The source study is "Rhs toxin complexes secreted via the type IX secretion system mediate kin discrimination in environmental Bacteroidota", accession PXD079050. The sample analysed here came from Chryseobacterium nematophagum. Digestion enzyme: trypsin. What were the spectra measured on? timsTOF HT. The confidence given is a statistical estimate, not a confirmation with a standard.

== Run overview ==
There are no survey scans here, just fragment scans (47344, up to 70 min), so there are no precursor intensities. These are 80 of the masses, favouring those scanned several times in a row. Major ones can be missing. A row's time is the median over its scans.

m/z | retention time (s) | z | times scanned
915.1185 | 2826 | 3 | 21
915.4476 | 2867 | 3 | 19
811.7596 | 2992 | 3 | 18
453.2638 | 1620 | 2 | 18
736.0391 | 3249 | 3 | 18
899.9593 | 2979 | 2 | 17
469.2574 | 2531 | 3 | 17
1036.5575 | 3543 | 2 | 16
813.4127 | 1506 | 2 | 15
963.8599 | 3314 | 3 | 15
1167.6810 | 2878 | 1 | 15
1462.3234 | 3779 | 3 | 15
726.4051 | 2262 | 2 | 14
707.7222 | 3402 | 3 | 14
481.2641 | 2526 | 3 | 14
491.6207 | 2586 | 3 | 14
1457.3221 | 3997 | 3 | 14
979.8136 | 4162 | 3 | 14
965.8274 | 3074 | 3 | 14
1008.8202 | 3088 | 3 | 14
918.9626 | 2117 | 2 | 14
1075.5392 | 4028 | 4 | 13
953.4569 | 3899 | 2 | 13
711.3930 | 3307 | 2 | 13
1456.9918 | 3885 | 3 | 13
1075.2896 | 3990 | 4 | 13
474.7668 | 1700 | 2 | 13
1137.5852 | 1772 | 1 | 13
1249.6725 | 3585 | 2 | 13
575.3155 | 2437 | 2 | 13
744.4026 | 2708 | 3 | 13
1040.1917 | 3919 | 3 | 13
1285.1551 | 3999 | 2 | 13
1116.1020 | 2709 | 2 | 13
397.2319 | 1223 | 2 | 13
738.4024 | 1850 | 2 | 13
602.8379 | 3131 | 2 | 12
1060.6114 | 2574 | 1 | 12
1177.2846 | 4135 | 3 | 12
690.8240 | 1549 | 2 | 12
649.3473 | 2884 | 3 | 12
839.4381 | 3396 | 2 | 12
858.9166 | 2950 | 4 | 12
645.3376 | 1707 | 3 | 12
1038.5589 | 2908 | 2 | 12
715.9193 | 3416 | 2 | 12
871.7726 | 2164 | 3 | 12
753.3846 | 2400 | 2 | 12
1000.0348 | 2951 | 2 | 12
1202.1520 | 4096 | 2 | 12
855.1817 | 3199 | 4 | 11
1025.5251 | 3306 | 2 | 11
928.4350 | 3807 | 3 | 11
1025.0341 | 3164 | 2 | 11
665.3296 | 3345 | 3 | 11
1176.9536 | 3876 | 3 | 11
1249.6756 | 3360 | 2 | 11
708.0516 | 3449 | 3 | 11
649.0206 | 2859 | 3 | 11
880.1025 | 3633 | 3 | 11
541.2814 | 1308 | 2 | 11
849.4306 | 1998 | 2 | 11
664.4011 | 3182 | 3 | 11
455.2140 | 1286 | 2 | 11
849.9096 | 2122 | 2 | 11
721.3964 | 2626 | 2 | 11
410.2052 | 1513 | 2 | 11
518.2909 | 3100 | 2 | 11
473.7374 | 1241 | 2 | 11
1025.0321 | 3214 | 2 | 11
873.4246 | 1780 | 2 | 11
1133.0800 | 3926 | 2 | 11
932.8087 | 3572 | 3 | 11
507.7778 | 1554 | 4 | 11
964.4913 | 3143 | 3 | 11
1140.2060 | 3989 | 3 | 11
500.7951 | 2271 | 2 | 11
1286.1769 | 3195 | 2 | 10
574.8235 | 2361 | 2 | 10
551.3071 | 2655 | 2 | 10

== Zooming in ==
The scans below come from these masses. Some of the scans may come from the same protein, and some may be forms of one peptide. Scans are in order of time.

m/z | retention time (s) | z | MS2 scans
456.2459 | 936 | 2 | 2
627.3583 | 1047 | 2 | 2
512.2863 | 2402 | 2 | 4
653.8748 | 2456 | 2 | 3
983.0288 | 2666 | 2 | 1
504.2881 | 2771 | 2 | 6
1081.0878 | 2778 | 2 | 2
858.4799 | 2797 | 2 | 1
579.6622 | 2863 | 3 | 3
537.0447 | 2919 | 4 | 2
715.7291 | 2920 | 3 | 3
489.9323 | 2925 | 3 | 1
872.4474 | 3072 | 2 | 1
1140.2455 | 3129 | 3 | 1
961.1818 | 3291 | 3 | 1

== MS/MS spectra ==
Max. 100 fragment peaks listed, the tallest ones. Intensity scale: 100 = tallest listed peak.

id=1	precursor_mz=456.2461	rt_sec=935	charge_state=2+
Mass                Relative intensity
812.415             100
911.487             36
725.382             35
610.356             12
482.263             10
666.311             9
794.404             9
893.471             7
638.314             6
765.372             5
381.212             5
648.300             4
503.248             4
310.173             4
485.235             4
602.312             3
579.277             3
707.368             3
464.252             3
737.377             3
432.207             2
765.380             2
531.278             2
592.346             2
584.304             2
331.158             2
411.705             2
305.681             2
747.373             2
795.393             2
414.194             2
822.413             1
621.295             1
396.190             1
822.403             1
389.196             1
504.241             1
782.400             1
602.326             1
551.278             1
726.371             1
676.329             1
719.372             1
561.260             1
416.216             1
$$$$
Match: VSDKTAYK (0.99)
From: T9SS C-terminal target domain-containing protein (D1632_17430, A0A3M7L5T4)
Identified fragments: y2 at 310.173 | y3 at 381.212 | y4 at 482.263 | y5 at 610.356 | y5 2+ at 305.681 | y6 at 725.382 | y7 at 812.415 | b5 at 531.278 | b6 at 602.312 | b7 at 765.380 | y4-H2O at 464.252 | y5-H2O at 592.346 | y6-H2O at 707.368 | y7-H2O at 794.404 | y7-NH3 at 795.393 | b6-H2O at 584.304 | b7-H2O at 747.373 | a7 at 737.377 | precursor at 911.487 | internal DKTA at 416.216 | internal SDKT at 432.207

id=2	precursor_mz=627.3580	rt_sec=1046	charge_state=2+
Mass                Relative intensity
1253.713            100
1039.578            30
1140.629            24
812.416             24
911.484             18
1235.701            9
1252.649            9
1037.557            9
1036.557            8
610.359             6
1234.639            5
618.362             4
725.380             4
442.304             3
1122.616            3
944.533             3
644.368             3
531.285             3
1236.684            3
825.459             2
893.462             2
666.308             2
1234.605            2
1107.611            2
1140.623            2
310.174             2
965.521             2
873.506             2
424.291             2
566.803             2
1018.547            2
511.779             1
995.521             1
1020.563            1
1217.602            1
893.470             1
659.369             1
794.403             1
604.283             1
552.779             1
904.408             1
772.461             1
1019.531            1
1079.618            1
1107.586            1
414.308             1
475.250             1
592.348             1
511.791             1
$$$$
Against scan 1, the neutral mass is about 342.22 Da heavier. Shared peaks include that scan's y2, y5, y6 and y7. Shifted by that mass: scan 1's b5 to 873.506 (b8 here), b6 to 944.533 (b9 here), b7 to 1107.611 (b10 here).
Match: ITKVSDKTAYK (0.99)
From: T9SS C-terminal target domain-containing protein (D1632_17430, A0A3M7L5T4)
Identified fragments: y2 at 310.174 | y5 at 610.359 | y6 at 725.380 | y7 at 812.416 | y8 at 911.484 | y9 at 1039.578 | y10 at 1140.623 | b4 at 442.304 | b6 at 644.368 | b7 at 772.461 | b8 at 873.506 | b9 at 944.533 | b10 at 1107.611 | y5-H2O at 592.348 | y7-H2O at 794.403 | y8-H2O at 893.470 | y9-NH3 2+ at 511.779 | y10-H2O at 1122.616 | b4-H2O at 424.291 | a4 at 414.308 | precursor-H2O 2+ at 618.362 | precursor at 1253.713

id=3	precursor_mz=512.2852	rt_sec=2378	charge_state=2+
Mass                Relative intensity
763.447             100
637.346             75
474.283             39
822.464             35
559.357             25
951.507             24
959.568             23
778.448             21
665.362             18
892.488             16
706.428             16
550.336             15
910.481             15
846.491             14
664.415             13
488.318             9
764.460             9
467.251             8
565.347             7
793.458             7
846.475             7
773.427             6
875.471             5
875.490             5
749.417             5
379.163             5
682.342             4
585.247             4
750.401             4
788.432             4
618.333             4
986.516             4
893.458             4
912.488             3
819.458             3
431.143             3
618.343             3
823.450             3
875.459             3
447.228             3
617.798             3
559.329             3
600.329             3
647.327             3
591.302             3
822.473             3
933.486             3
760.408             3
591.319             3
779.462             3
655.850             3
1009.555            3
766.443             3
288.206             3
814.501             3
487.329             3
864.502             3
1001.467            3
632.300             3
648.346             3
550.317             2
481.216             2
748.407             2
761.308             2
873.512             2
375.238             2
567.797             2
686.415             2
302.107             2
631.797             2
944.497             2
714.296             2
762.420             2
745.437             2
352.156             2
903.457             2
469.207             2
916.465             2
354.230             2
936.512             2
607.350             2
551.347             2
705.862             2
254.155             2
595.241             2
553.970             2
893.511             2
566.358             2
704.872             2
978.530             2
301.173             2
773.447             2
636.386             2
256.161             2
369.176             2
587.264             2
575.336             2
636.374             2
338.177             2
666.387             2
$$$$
Match: LM(+15.99)GFALTVR (0.99)
From: T9SS C-terminal target domain-containing protein (D1632_17430, A0A3M7L5T4)
Identified fragments: y3 at 375.238 | y4 at 488.318 | y5 at 559.357 | y6 at 706.428 | y7 at 763.447 | y8 at 910.481 | y7-H2O at 745.437 | y8-NH3 at 893.458 | y8-NH3 2+ at 447.228

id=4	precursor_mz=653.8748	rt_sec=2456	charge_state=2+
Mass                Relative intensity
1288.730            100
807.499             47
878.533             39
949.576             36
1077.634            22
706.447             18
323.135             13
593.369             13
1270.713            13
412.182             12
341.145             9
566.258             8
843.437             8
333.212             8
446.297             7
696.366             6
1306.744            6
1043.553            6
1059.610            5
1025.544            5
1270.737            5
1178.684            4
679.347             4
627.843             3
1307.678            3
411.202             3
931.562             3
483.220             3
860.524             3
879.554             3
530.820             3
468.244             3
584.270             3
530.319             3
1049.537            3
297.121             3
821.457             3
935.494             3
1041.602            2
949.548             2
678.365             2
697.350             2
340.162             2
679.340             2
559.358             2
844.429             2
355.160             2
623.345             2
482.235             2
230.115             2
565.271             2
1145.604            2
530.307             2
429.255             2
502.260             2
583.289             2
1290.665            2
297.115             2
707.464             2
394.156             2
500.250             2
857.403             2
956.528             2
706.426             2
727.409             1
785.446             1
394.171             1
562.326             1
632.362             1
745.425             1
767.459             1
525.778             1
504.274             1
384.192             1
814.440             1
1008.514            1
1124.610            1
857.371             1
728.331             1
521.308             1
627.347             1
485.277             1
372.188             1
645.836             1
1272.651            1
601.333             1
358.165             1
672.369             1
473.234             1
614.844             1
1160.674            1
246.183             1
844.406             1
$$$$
Match: QTQAATLFISVK (0.99)
From: T9SS C-terminal target domain-containing protein (D1632_17430, A0A3M7L5T4)
Identified fragments: y2 at 246.183 | y3 at 333.212 | y4 at 446.297 | y5 at 593.369 | y6 at 706.447 | y7 at 807.499 | y8 at 878.533 | y9 at 949.576 | y10 at 1077.634 | y11 at 1178.684 | b2 at 230.115 | b5 at 500.250 | y8-H2O at 860.524 | y9-H2O at 931.562 | y10-H2O at 1059.610 | y10-H2O 2+ at 530.319 | y11-H2O at 1160.674 | b3-H2O at 340.162 | b3-NH3 at 341.145 | b4-H2O at 411.202 | b4-NH3 at 412.182 | b5-H2O at 482.235 | b5-NH3 at 483.220 | b6-H2O at 583.289 | b6-NH3 at 584.270 | b7-H2O at 696.366 | b7-NH3 at 697.350 | b8-H2O at 843.437 | b8-NH3 at 844.429 | b9-H2O at 956.528 | b10-H2O at 1043.553 | precursor at 1306.744 | y10-H2O 2+ isotope at 530.820
Further peaks fit a co-eluting peptide: TGVNNDFSIALR, charge 2, m/z 653.84; its peaks: b4 at 372.188 | y5 at 559.358 | y6 at 706.426 | y7 at 821.457 | y8 at 935.494 | y9 at 1049.537

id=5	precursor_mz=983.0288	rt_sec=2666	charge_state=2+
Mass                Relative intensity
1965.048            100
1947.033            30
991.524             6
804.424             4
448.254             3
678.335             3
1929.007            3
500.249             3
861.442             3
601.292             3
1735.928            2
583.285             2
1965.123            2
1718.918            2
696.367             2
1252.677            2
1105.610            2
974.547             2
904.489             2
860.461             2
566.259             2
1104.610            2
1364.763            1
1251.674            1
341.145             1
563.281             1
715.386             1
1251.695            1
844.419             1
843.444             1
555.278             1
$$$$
Compared with scan 4, this peptide measures about 658.31 Da heavier. Shared peaks include that scan's b5. Shifted by that mass: that scan's y2 to 904.489 (y8 here), y3 to 991.524 (y9 here), y4 to 1104.610 (y10 here), y5 to 1251.674 (y11 here), y6 to 1364.763 (y12 here).
Match: QTQAATLFISVKNDGPFK (0.99)
From: T9SS C-terminal target domain-containing protein (D1632_17430, A0A3M7L5T4)
Identified fragments: y4 at 448.254 | y5 at 563.281 | y8 at 904.489 | y9 at 991.524 | y10 at 1104.610 | y11 at 1251.674 | y12 at 1364.763 | y16 at 1735.928 | b5 at 500.249 | b6 at 601.292 | b8 at 861.442 | b9 at 974.547 | y16-NH3 at 1718.918 | b3-NH3 at 341.145 | b6-H2O at 583.285 | b7-H2O at 696.367 | b8-H2O at 843.444 | b8-NH3 at 844.419 | precursor at 1965.048 | y10 isotope at 1105.610 | y11 isotope at 1252.677

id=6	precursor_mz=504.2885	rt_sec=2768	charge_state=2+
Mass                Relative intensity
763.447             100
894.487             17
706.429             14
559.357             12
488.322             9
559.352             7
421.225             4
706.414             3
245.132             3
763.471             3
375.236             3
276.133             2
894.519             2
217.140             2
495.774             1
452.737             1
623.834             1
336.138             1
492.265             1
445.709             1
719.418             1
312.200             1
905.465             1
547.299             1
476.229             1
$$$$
Against scan 3, this peptide measures about 15.99 Da lighter. Recurring here: scan 3's y3, y4, y5, y6 and y7. Moved by the same mass: scan 3's y8 to 894.487.
Match: LMGFALTVR (0.99)
From: T9SS C-terminal target domain-containing protein (D1632_17430, A0A3M7L5T4)
Identified fragments: y3 at 375.236 | y4 at 488.322 | y5 at 559.357 | y6 at 706.429 | y7 at 763.447 | y8 at 894.487 | b2 at 245.132 | a2 at 217.140 | precursor-NH3 2+ at 495.774 | internal GFA at 276.133 | internal MGF at 336.138

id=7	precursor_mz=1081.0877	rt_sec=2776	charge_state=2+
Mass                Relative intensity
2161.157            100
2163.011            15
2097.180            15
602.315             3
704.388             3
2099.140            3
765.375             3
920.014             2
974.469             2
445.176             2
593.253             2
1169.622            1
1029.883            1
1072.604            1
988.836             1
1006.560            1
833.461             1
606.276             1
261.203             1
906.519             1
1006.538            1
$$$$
Match: VSDKTAYKIYSSIGQLIM(+15.99)K (0.60)
From: T9SS C-terminal target domain-containing protein (D1632_17430, A0A3M7L5T4), if the peptide is right
Identified fragments: b6 at 602.315 | b7 at 765.375 | b9 at 1006.560 | b10 at 1169.622 | precursor at 2161.157

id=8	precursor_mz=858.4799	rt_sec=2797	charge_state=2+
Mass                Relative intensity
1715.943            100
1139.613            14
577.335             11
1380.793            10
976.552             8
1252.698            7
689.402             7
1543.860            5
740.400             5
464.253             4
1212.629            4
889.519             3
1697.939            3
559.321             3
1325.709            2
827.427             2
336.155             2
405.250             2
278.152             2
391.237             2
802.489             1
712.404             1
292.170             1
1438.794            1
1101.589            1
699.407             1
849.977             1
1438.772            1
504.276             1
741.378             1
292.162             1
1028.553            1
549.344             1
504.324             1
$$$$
Match: TAYKIYSSIGQLIMK (0.99)
From: T9SS C-terminal target domain-containing protein (D1632_17430, A0A3M7L5T4)
Identified fragments: y2 at 278.152 | y3 at 391.237 | y4 at 504.324 | y6 at 689.402 | y7 at 802.489 | y8 at 889.519 | y9 at 976.552 | y10 at 1139.613 | y11 at 1252.698 | y12 at 1380.793 | y13 at 1543.860 | b3 at 336.155 | b4 at 464.253 | b5 at 577.335 | b6 at 740.400 | b7 at 827.427 | b11 at 1212.629 | b12 at 1325.709 | b13 at 1438.794 | b5-H2O at 559.321 | a5 at 549.344 | a6 at 712.404 | precursor at 1715.943 | internal YKI at 405.250

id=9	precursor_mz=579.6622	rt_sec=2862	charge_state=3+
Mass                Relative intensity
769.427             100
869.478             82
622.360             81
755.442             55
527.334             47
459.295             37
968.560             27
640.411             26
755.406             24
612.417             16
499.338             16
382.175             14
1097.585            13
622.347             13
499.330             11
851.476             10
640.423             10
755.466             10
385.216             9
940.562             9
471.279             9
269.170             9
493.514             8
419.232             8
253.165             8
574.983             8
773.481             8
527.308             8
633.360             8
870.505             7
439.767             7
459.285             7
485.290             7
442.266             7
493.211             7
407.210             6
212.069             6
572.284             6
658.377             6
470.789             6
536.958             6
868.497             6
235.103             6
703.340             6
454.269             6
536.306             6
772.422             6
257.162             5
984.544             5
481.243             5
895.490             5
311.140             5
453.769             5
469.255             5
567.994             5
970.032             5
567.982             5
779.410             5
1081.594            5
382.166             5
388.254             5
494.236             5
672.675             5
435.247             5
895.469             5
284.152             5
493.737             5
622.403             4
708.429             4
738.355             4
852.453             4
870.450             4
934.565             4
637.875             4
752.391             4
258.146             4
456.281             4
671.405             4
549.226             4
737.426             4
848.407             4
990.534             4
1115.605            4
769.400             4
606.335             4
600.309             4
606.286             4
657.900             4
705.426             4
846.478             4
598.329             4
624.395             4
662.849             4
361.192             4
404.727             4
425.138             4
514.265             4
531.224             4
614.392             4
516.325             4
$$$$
Match: LRVSAIDNVFYAIQK (0.99)
From: T9SS C-terminal target domain-containing protein (D1632_17430, A0A3M7L5T4)
Identified fragments: y3 at 388.254 | y4 at 459.295 | y5 at 622.360 | y6 at 769.427 | y6 2+ at 385.216 | y7 at 868.497 | b5 at 527.334 | b6 at 640.411 | b7 at 755.442 | b8 at 869.478 | b8 2+ at 435.247 | b9 at 968.560 | b10 at 1115.605 | y2-H2O at 257.162 | y2-NH3 at 258.146 | y4-NH3 at 442.266 | y6-NH3 at 752.391 | b2-NH3 at 253.165 | b6-H2O at 622.403 | b7-H2O at 737.426 | b8-H2O at 851.476 | b8-NH3 at 852.453 | a5 at 499.338 | a6 at 612.417 | a9 at 940.562 | internal FY at 311.140 | internal FYA at 382.175 | internal VFYA at 481.243

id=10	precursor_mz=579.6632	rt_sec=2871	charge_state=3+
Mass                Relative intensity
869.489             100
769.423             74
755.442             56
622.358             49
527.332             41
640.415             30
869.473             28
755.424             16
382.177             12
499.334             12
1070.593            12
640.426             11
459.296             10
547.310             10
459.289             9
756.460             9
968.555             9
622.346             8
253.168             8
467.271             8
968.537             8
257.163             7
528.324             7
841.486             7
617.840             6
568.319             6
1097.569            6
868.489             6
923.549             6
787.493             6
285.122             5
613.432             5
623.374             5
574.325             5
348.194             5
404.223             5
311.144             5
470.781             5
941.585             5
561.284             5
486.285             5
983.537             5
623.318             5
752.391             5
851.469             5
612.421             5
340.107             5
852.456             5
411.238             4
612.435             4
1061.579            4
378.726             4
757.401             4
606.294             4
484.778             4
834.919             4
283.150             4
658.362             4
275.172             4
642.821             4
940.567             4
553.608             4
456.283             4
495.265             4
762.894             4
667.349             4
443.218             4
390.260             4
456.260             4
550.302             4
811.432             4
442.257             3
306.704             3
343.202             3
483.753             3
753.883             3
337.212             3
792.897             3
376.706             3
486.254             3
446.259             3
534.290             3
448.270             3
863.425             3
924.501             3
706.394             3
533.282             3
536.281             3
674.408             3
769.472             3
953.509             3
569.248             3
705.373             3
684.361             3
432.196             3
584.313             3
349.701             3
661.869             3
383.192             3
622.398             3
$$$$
Same precursor as scan 9 and at about the same time. Recurring here: that scan's b6, b7, b8, b9, y4, y5, y6 and y7.
Match: LRVSAIDNVFYAIQK (0.99)
From: T9SS C-terminal target domain-containing protein (D1632_17430, A0A3M7L5T4)
Identified fragments: y2 at 275.172 | y4 at 459.289 | y5 at 622.358 | y6 at 769.423 | y7 at 868.489 | y9 at 1097.569 | b5 at 527.332 | b6 at 640.415 | b7 at 755.442 | b8 at 869.489 | b9 at 968.555 | b9 2+ at 484.778 | y2-H2O at 257.163 | y6-NH3 at 752.391 | y6-NH3 2+ at 376.706 | b2-NH3 at 253.168 | b6-H2O at 622.398 | b8-H2O at 851.469 | b8-NH3 at 852.456 | a5 at 499.334 | a6 at 612.421 | a8 at 841.486 | internal YAI at 348.194 | internal FYA at 382.177 | internal FYAI at 495.265

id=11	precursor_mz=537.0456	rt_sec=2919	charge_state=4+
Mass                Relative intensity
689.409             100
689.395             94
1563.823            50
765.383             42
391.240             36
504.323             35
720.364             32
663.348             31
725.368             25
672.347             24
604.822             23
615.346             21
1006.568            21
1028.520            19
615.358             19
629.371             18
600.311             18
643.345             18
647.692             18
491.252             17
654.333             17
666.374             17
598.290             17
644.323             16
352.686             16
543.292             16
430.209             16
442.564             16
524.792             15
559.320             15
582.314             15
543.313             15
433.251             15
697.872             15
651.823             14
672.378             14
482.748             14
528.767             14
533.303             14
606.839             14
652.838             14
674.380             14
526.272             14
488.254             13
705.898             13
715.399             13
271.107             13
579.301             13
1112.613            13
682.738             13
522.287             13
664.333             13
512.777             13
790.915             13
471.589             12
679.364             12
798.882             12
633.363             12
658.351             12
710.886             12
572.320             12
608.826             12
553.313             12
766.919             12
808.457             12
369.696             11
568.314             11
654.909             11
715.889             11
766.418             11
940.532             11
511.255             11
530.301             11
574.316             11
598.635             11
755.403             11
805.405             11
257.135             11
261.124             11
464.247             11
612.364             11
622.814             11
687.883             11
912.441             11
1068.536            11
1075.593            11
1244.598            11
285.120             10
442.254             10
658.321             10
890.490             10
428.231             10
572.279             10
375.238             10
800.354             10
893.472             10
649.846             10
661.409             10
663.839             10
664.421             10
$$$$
Against scan 8, this peptide measures about 429.21 Da heavier. Recurring here: that scan's y3, y4 and y6. Shifted by that mass: scan 8's b4 to 893.472 (b8 here).
Match: VSDKTAYKIYSSIGQLIMK (0.90)
From: T9SS C-terminal target domain-containing protein (D1632_17430, A0A3M7L5T4)
Identified fragments: y3 at 391.240 | y4 at 504.323 | y6 at 689.395 | y16 3+ at 615.346 | b7 at 765.383 | b8 at 893.472 | b9 at 1006.568 | b12 2+ at 672.347 | y2-NH3 at 261.124 | y5-NH3 at 615.358 | y6-NH3 at 672.378 | b5-H2O 2+ at 257.135 | b12-H2O 2+ at 663.348 | b12-NH3 2+ at 663.839 | b13-NH3 2+ at 720.364 | internal YKIY at 568.314

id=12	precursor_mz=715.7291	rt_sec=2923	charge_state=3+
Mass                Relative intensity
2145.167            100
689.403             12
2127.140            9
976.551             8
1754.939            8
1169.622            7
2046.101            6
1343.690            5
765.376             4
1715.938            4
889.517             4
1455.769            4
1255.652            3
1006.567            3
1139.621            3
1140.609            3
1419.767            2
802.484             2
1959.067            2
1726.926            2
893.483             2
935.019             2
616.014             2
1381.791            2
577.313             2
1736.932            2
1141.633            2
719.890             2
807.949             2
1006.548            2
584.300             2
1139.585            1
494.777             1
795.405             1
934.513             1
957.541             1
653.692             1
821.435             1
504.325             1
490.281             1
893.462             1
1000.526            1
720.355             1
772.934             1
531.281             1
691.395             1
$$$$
The same neutral mass as scan 11, at another charge and at about the same time. The peaks in common include scan 11's b7, b8, b9, y4 and y6.
Match: VSDKTAYKIYSSIGQLIMK (0.99)
From: T9SS C-terminal target domain-containing protein (D1632_17430, A0A3M7L5T4)
Identified fragments: y4 at 504.325 | y6 at 689.403 | y7 at 802.484 | y8 at 889.517 | y9 at 976.551 | y10 at 1139.621 | y14 2+ at 807.949 | y15 at 1715.938 | y17 at 1959.067 | y17 3+ at 653.692 | y18 at 2046.101 | b5 at 531.281 | b7 at 765.376 | b8 at 893.462 | b9 at 1006.548 | b10 at 1169.622 | b12 at 1343.690 | b15 2+ at 821.435 | b16 at 1754.939 | b17 2+ at 934.513 | b6-H2O at 584.300 | b9-H2O 2+ at 494.777 | b13-H2O 2+ at 719.890 | b16-H2O at 1736.932 | a10 at 1141.633 | precursor at 2145.167 | b17 2+ isotope at 935.019

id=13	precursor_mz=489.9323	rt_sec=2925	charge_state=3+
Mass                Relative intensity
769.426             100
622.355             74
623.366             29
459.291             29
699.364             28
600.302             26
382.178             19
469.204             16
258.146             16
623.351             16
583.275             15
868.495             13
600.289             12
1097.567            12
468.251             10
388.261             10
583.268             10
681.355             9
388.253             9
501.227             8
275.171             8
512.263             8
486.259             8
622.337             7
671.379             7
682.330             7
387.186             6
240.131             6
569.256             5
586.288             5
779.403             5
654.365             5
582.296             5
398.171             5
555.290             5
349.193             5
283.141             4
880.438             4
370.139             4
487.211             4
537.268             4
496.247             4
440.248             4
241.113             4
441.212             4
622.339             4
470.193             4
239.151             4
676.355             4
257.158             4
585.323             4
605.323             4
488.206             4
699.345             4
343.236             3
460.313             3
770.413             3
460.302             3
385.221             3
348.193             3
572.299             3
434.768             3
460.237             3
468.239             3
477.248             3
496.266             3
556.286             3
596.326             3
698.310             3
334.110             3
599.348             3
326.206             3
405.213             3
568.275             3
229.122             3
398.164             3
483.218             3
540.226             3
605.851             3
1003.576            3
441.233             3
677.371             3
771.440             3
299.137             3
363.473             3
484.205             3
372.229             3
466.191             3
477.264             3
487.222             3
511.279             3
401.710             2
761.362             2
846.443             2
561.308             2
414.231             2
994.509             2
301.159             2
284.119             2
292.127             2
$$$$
Against scan 9, the neutral mass is about 269.19 Da lighter. Recurring here: scan 9's y3, y4, y5, y6, y6 2+ and y7. Shifted by that mass: that scan's b5 to 258.146 (b3 here), b7 to 486.259 (b5 here), b8 to 600.302 (b6 here), b9 to 699.364 (b7 here).
Match: VSAIDNVFYAIQK (0.99)
From: T9SS C-terminal target domain-containing protein (D1632_17430, A0A3M7L5T4)
Identified fragments: y2 at 275.171 | y3 at 388.253 | y4 at 459.291 | y5 at 622.355 | y6 at 769.426 | y6 2+ at 385.221 | y7 at 868.495 | y9 at 1097.567 | b3 at 258.146 | b5 at 486.259 | b6 at 600.302 | b7 at 699.364 | b8 at 846.443 | y5-NH3 at 605.323 | y12-NH3 2+ at 676.355 | b3-H2O at 240.131 | b5-H2O at 468.251 | b6-H2O at 582.296 | b6-NH3 at 583.275 | b7-H2O at 681.355 | b7-NH3 at 682.330 | internal YAI at 348.193 | internal FYA at 382.178 | internal SAID at 387.186

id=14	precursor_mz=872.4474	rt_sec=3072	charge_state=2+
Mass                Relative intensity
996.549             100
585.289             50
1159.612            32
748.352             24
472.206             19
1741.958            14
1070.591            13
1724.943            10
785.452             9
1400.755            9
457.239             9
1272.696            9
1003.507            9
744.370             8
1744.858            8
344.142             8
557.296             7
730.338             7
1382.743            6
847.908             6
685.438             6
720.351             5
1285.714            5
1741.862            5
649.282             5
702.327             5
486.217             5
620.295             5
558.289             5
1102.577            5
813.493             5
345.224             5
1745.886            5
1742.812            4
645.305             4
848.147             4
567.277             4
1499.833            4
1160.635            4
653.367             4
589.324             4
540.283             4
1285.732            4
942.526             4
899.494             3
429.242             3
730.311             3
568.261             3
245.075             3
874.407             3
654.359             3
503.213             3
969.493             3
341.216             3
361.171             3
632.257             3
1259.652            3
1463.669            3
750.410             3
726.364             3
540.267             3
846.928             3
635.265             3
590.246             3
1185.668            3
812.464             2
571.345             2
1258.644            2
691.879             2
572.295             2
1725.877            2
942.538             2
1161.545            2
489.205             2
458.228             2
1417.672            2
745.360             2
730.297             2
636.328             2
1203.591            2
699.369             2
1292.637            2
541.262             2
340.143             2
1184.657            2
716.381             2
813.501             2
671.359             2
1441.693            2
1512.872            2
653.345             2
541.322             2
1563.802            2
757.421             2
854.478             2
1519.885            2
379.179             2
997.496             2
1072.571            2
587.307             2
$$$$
Match: DEVQLYPNPVSDVLR (0.99)
From: T9SS C-terminal target domain-containing protein (D1632_17430, A0A3M7L5T4)
Identified fragments: y5 at 589.324 | y7 at 785.452 | y8 at 899.494 | y9 at 996.549 | y10 at 1159.612 | y11 at 1272.696 | y12 at 1400.755 | y13 at 1499.833 | y13 2+ at 750.410 | b2 at 245.075 | b3 at 344.142 | b4 at 472.206 | b5 at 585.289 | b6 at 748.352 | y12-H2O at 1382.743 | y12-H2O 2+ at 691.879 | b5-H2O at 567.277 | b5-NH3 at 568.261 | b6-H2O at 730.338 | a5 at 557.296 | internal VQL at 341.216
Further peaks fit a co-eluting peptide: TQNLTIQEQLNIGIR, charge 2, m/z 870.98; its peaks: y3 at 345.224 | b4 at 457.239 | b5 at 558.289 | y6 at 685.438 | y7 at 813.493 | y8 at 942.538 | y9 at 1070.591

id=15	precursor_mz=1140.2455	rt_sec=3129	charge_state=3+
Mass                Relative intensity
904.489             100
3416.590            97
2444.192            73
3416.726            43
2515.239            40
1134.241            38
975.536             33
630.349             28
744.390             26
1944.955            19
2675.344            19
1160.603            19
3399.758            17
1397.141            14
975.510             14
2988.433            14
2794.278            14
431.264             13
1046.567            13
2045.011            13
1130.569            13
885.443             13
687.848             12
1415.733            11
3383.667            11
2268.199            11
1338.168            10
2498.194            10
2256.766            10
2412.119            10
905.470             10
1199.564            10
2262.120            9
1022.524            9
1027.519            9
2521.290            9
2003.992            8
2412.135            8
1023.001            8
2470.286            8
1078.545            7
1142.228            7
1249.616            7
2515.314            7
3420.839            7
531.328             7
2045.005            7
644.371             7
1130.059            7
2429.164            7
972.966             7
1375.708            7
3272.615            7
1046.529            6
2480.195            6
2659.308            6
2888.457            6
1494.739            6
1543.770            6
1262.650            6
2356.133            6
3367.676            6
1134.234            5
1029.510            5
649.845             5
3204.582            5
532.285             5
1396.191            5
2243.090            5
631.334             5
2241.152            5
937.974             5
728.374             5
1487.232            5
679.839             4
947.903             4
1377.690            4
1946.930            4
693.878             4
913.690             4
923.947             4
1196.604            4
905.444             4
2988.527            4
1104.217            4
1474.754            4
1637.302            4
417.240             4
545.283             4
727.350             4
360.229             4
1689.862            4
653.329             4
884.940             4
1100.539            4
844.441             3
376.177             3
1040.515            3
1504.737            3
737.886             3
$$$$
Match: ISTTQVNPSTSSLVEWDVVNTNAAPYNVANVK (0.99)
From: T9SS C-terminal target domain-containing protein (D1632_17430, A0A3M7L5T4)
Identified fragments: y3 at 360.229 | y4 at 431.264 | y6 at 644.371 | y8 at 904.489 | y9 at 975.536 | y10 at 1046.567 | y11 at 1160.603 | y12 2+ at 631.334 | y13 at 1375.708 | y14 at 1474.754 | y14 2+ at 737.886 | y17 2+ at 937.974 | y18 at 2003.992 | y25 at 2675.344 | y25 2+ at 1338.168 | y27 at 2888.457 | b6 at 630.349 | b7 at 744.390 | b10 at 1029.510 | b14 at 1415.733 | b18 at 1944.955 | b23 at 2444.192 | b24 at 2515.239 | b28 at 2988.433 | b31 at 3272.615 | y13-NH3 2+ at 679.839 | b7-NH3 at 727.350 | b22-NH3 at 2356.133 | b24-NH3 at 2498.194 | precursor-H2O 3+ at 1134.241

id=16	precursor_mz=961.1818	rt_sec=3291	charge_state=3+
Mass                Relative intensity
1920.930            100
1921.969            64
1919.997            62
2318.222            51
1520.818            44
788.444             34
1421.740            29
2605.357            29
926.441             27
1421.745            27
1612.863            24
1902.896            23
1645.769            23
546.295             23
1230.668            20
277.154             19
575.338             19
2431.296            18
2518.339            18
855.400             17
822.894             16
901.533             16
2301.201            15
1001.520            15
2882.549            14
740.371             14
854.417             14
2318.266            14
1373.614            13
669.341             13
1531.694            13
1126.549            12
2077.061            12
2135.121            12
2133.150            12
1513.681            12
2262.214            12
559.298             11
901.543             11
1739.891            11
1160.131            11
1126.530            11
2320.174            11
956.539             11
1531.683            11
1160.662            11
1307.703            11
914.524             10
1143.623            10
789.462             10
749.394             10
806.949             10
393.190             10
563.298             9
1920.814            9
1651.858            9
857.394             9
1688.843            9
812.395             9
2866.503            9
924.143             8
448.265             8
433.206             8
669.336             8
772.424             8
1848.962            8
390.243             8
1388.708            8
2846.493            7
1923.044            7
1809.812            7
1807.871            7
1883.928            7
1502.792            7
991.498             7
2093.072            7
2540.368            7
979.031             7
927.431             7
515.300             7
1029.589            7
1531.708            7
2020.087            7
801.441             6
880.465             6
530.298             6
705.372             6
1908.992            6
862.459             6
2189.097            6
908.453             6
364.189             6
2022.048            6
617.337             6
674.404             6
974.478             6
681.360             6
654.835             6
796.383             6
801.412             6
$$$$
Match: IYSSIGQLIM(+15.99)KGNVMSNQINVSELVK (0.99)
From: T9SS C-terminal target domain-containing protein (D1632_17430, A0A3M7L5T4)
Identified fragments: y5 at 575.338 | y6 at 674.404 | y7 at 788.444 | y8 at 901.533 | y9 at 1029.589 | y9 2+ at 515.300 | y10 at 1143.623 | y11 at 1230.668 | y12 2+ at 681.360 | y16 2+ at 880.465 | y18 at 2020.087 | y19 at 2133.150 | y21 at 2318.222 | y22 at 2431.296 | y23 at 2518.339 | y24 at 2605.357 | b2 at 277.154 | b3 at 364.189 | b7 at 749.394 | b8 at 862.459 | b12 at 1307.703 | b13 at 1421.745 | b14 at 1520.818 | b15 at 1651.858 | y18-H2O 2+ at 1001.520 | y21-NH3 at 2301.201 | b4-H2O at 433.206 | b5-H2O at 546.295 | b11-NH3 2+ at 617.337 | b14-H2O at 1502.792 | b19-NH3 at 2077.061
Further peaks fit a co-eluting peptide: LYLGTSC(+57.02)SLADAYLMSR, charge 2, m/z 960.97; its peaks: y3 at 393.190 | y5 at 669.336 | y6 at 740.371 | y7 at 855.400 | y8 at 926.441 | y10 at 1126.549 | y12 at 1373.614 | y14 at 1531.683

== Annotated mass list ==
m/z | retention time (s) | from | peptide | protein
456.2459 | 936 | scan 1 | VSDKTAYK | T9SS C-terminal target domain-containing protein (A0A3M7L5T4)
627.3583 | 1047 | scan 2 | ITKVSDKTAYK | T9SS C-terminal target domain-containing protein (A0A3M7L5T4)
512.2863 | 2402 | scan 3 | LM(+15.99)GFALTVR | T9SS C-terminal target domain-containing protein (A0A3M7L5T4)
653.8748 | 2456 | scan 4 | QTQAATLFISVK | T9SS C-terminal target domain-containing protein (A0A3M7L5T4)
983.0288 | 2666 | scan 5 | QTQAATLFISVKNDGPFK | T9SS C-terminal target domain-containing protein (A0A3M7L5T4)
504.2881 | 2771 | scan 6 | LMGFALTVR | T9SS C-terminal target domain-containing protein (A0A3M7L5T4)
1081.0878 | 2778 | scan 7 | VSDKTAYKIYSSIGQLIM(+15.99)K (uncertain) | T9SS C-terminal target domain-containing protein (A0A3M7L5T4), if the peptide is right
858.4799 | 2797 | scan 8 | TAYKIYSSIGQLIMK | T9SS C-terminal target domain-containing protein (A0A3M7L5T4)
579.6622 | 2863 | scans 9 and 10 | LRVSAIDNVFYAIQK | T9SS C-terminal target domain-containing protein (A0A3M7L5T4)
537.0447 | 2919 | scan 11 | VSDKTAYKIYSSIGQLIMK | T9SS C-terminal target domain-containing protein (A0A3M7L5T4)
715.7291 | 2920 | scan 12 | VSDKTAYKIYSSIGQLIMK | T9SS C-terminal target domain-containing protein (A0A3M7L5T4)
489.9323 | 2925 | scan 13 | VSAIDNVFYAIQK | T9SS C-terminal target domain-containing protein (A0A3M7L5T4)
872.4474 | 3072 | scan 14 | DEVQLYPNPVSDVLR | T9SS C-terminal target domain-containing protein (A0A3M7L5T4)
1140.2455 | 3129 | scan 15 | ISTTQVNPSTSSLVEWDVVNTNAAPYNVANVK | T9SS C-terminal target domain-containing protein (A0A3M7L5T4)
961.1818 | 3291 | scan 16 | IYSSIGQLIM(+15.99)KGNVMSNQINVSELVK | T9SS C-terminal target domain-containing protein (A0A3M7L5T4)

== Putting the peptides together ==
- Scans 1, 2, 3, 4, 5, 6, 8, 9, 10, 11, 12, 13, 14, 15 and 16: 12 peptides of T9SS C-terminal target domain-containing protein (D1632_17430, A0A3M7L5T4). These scans cover residues 514-522, 532-581, 620-634 and 895-946 of its 968 residues. Scan 7 may belong here too.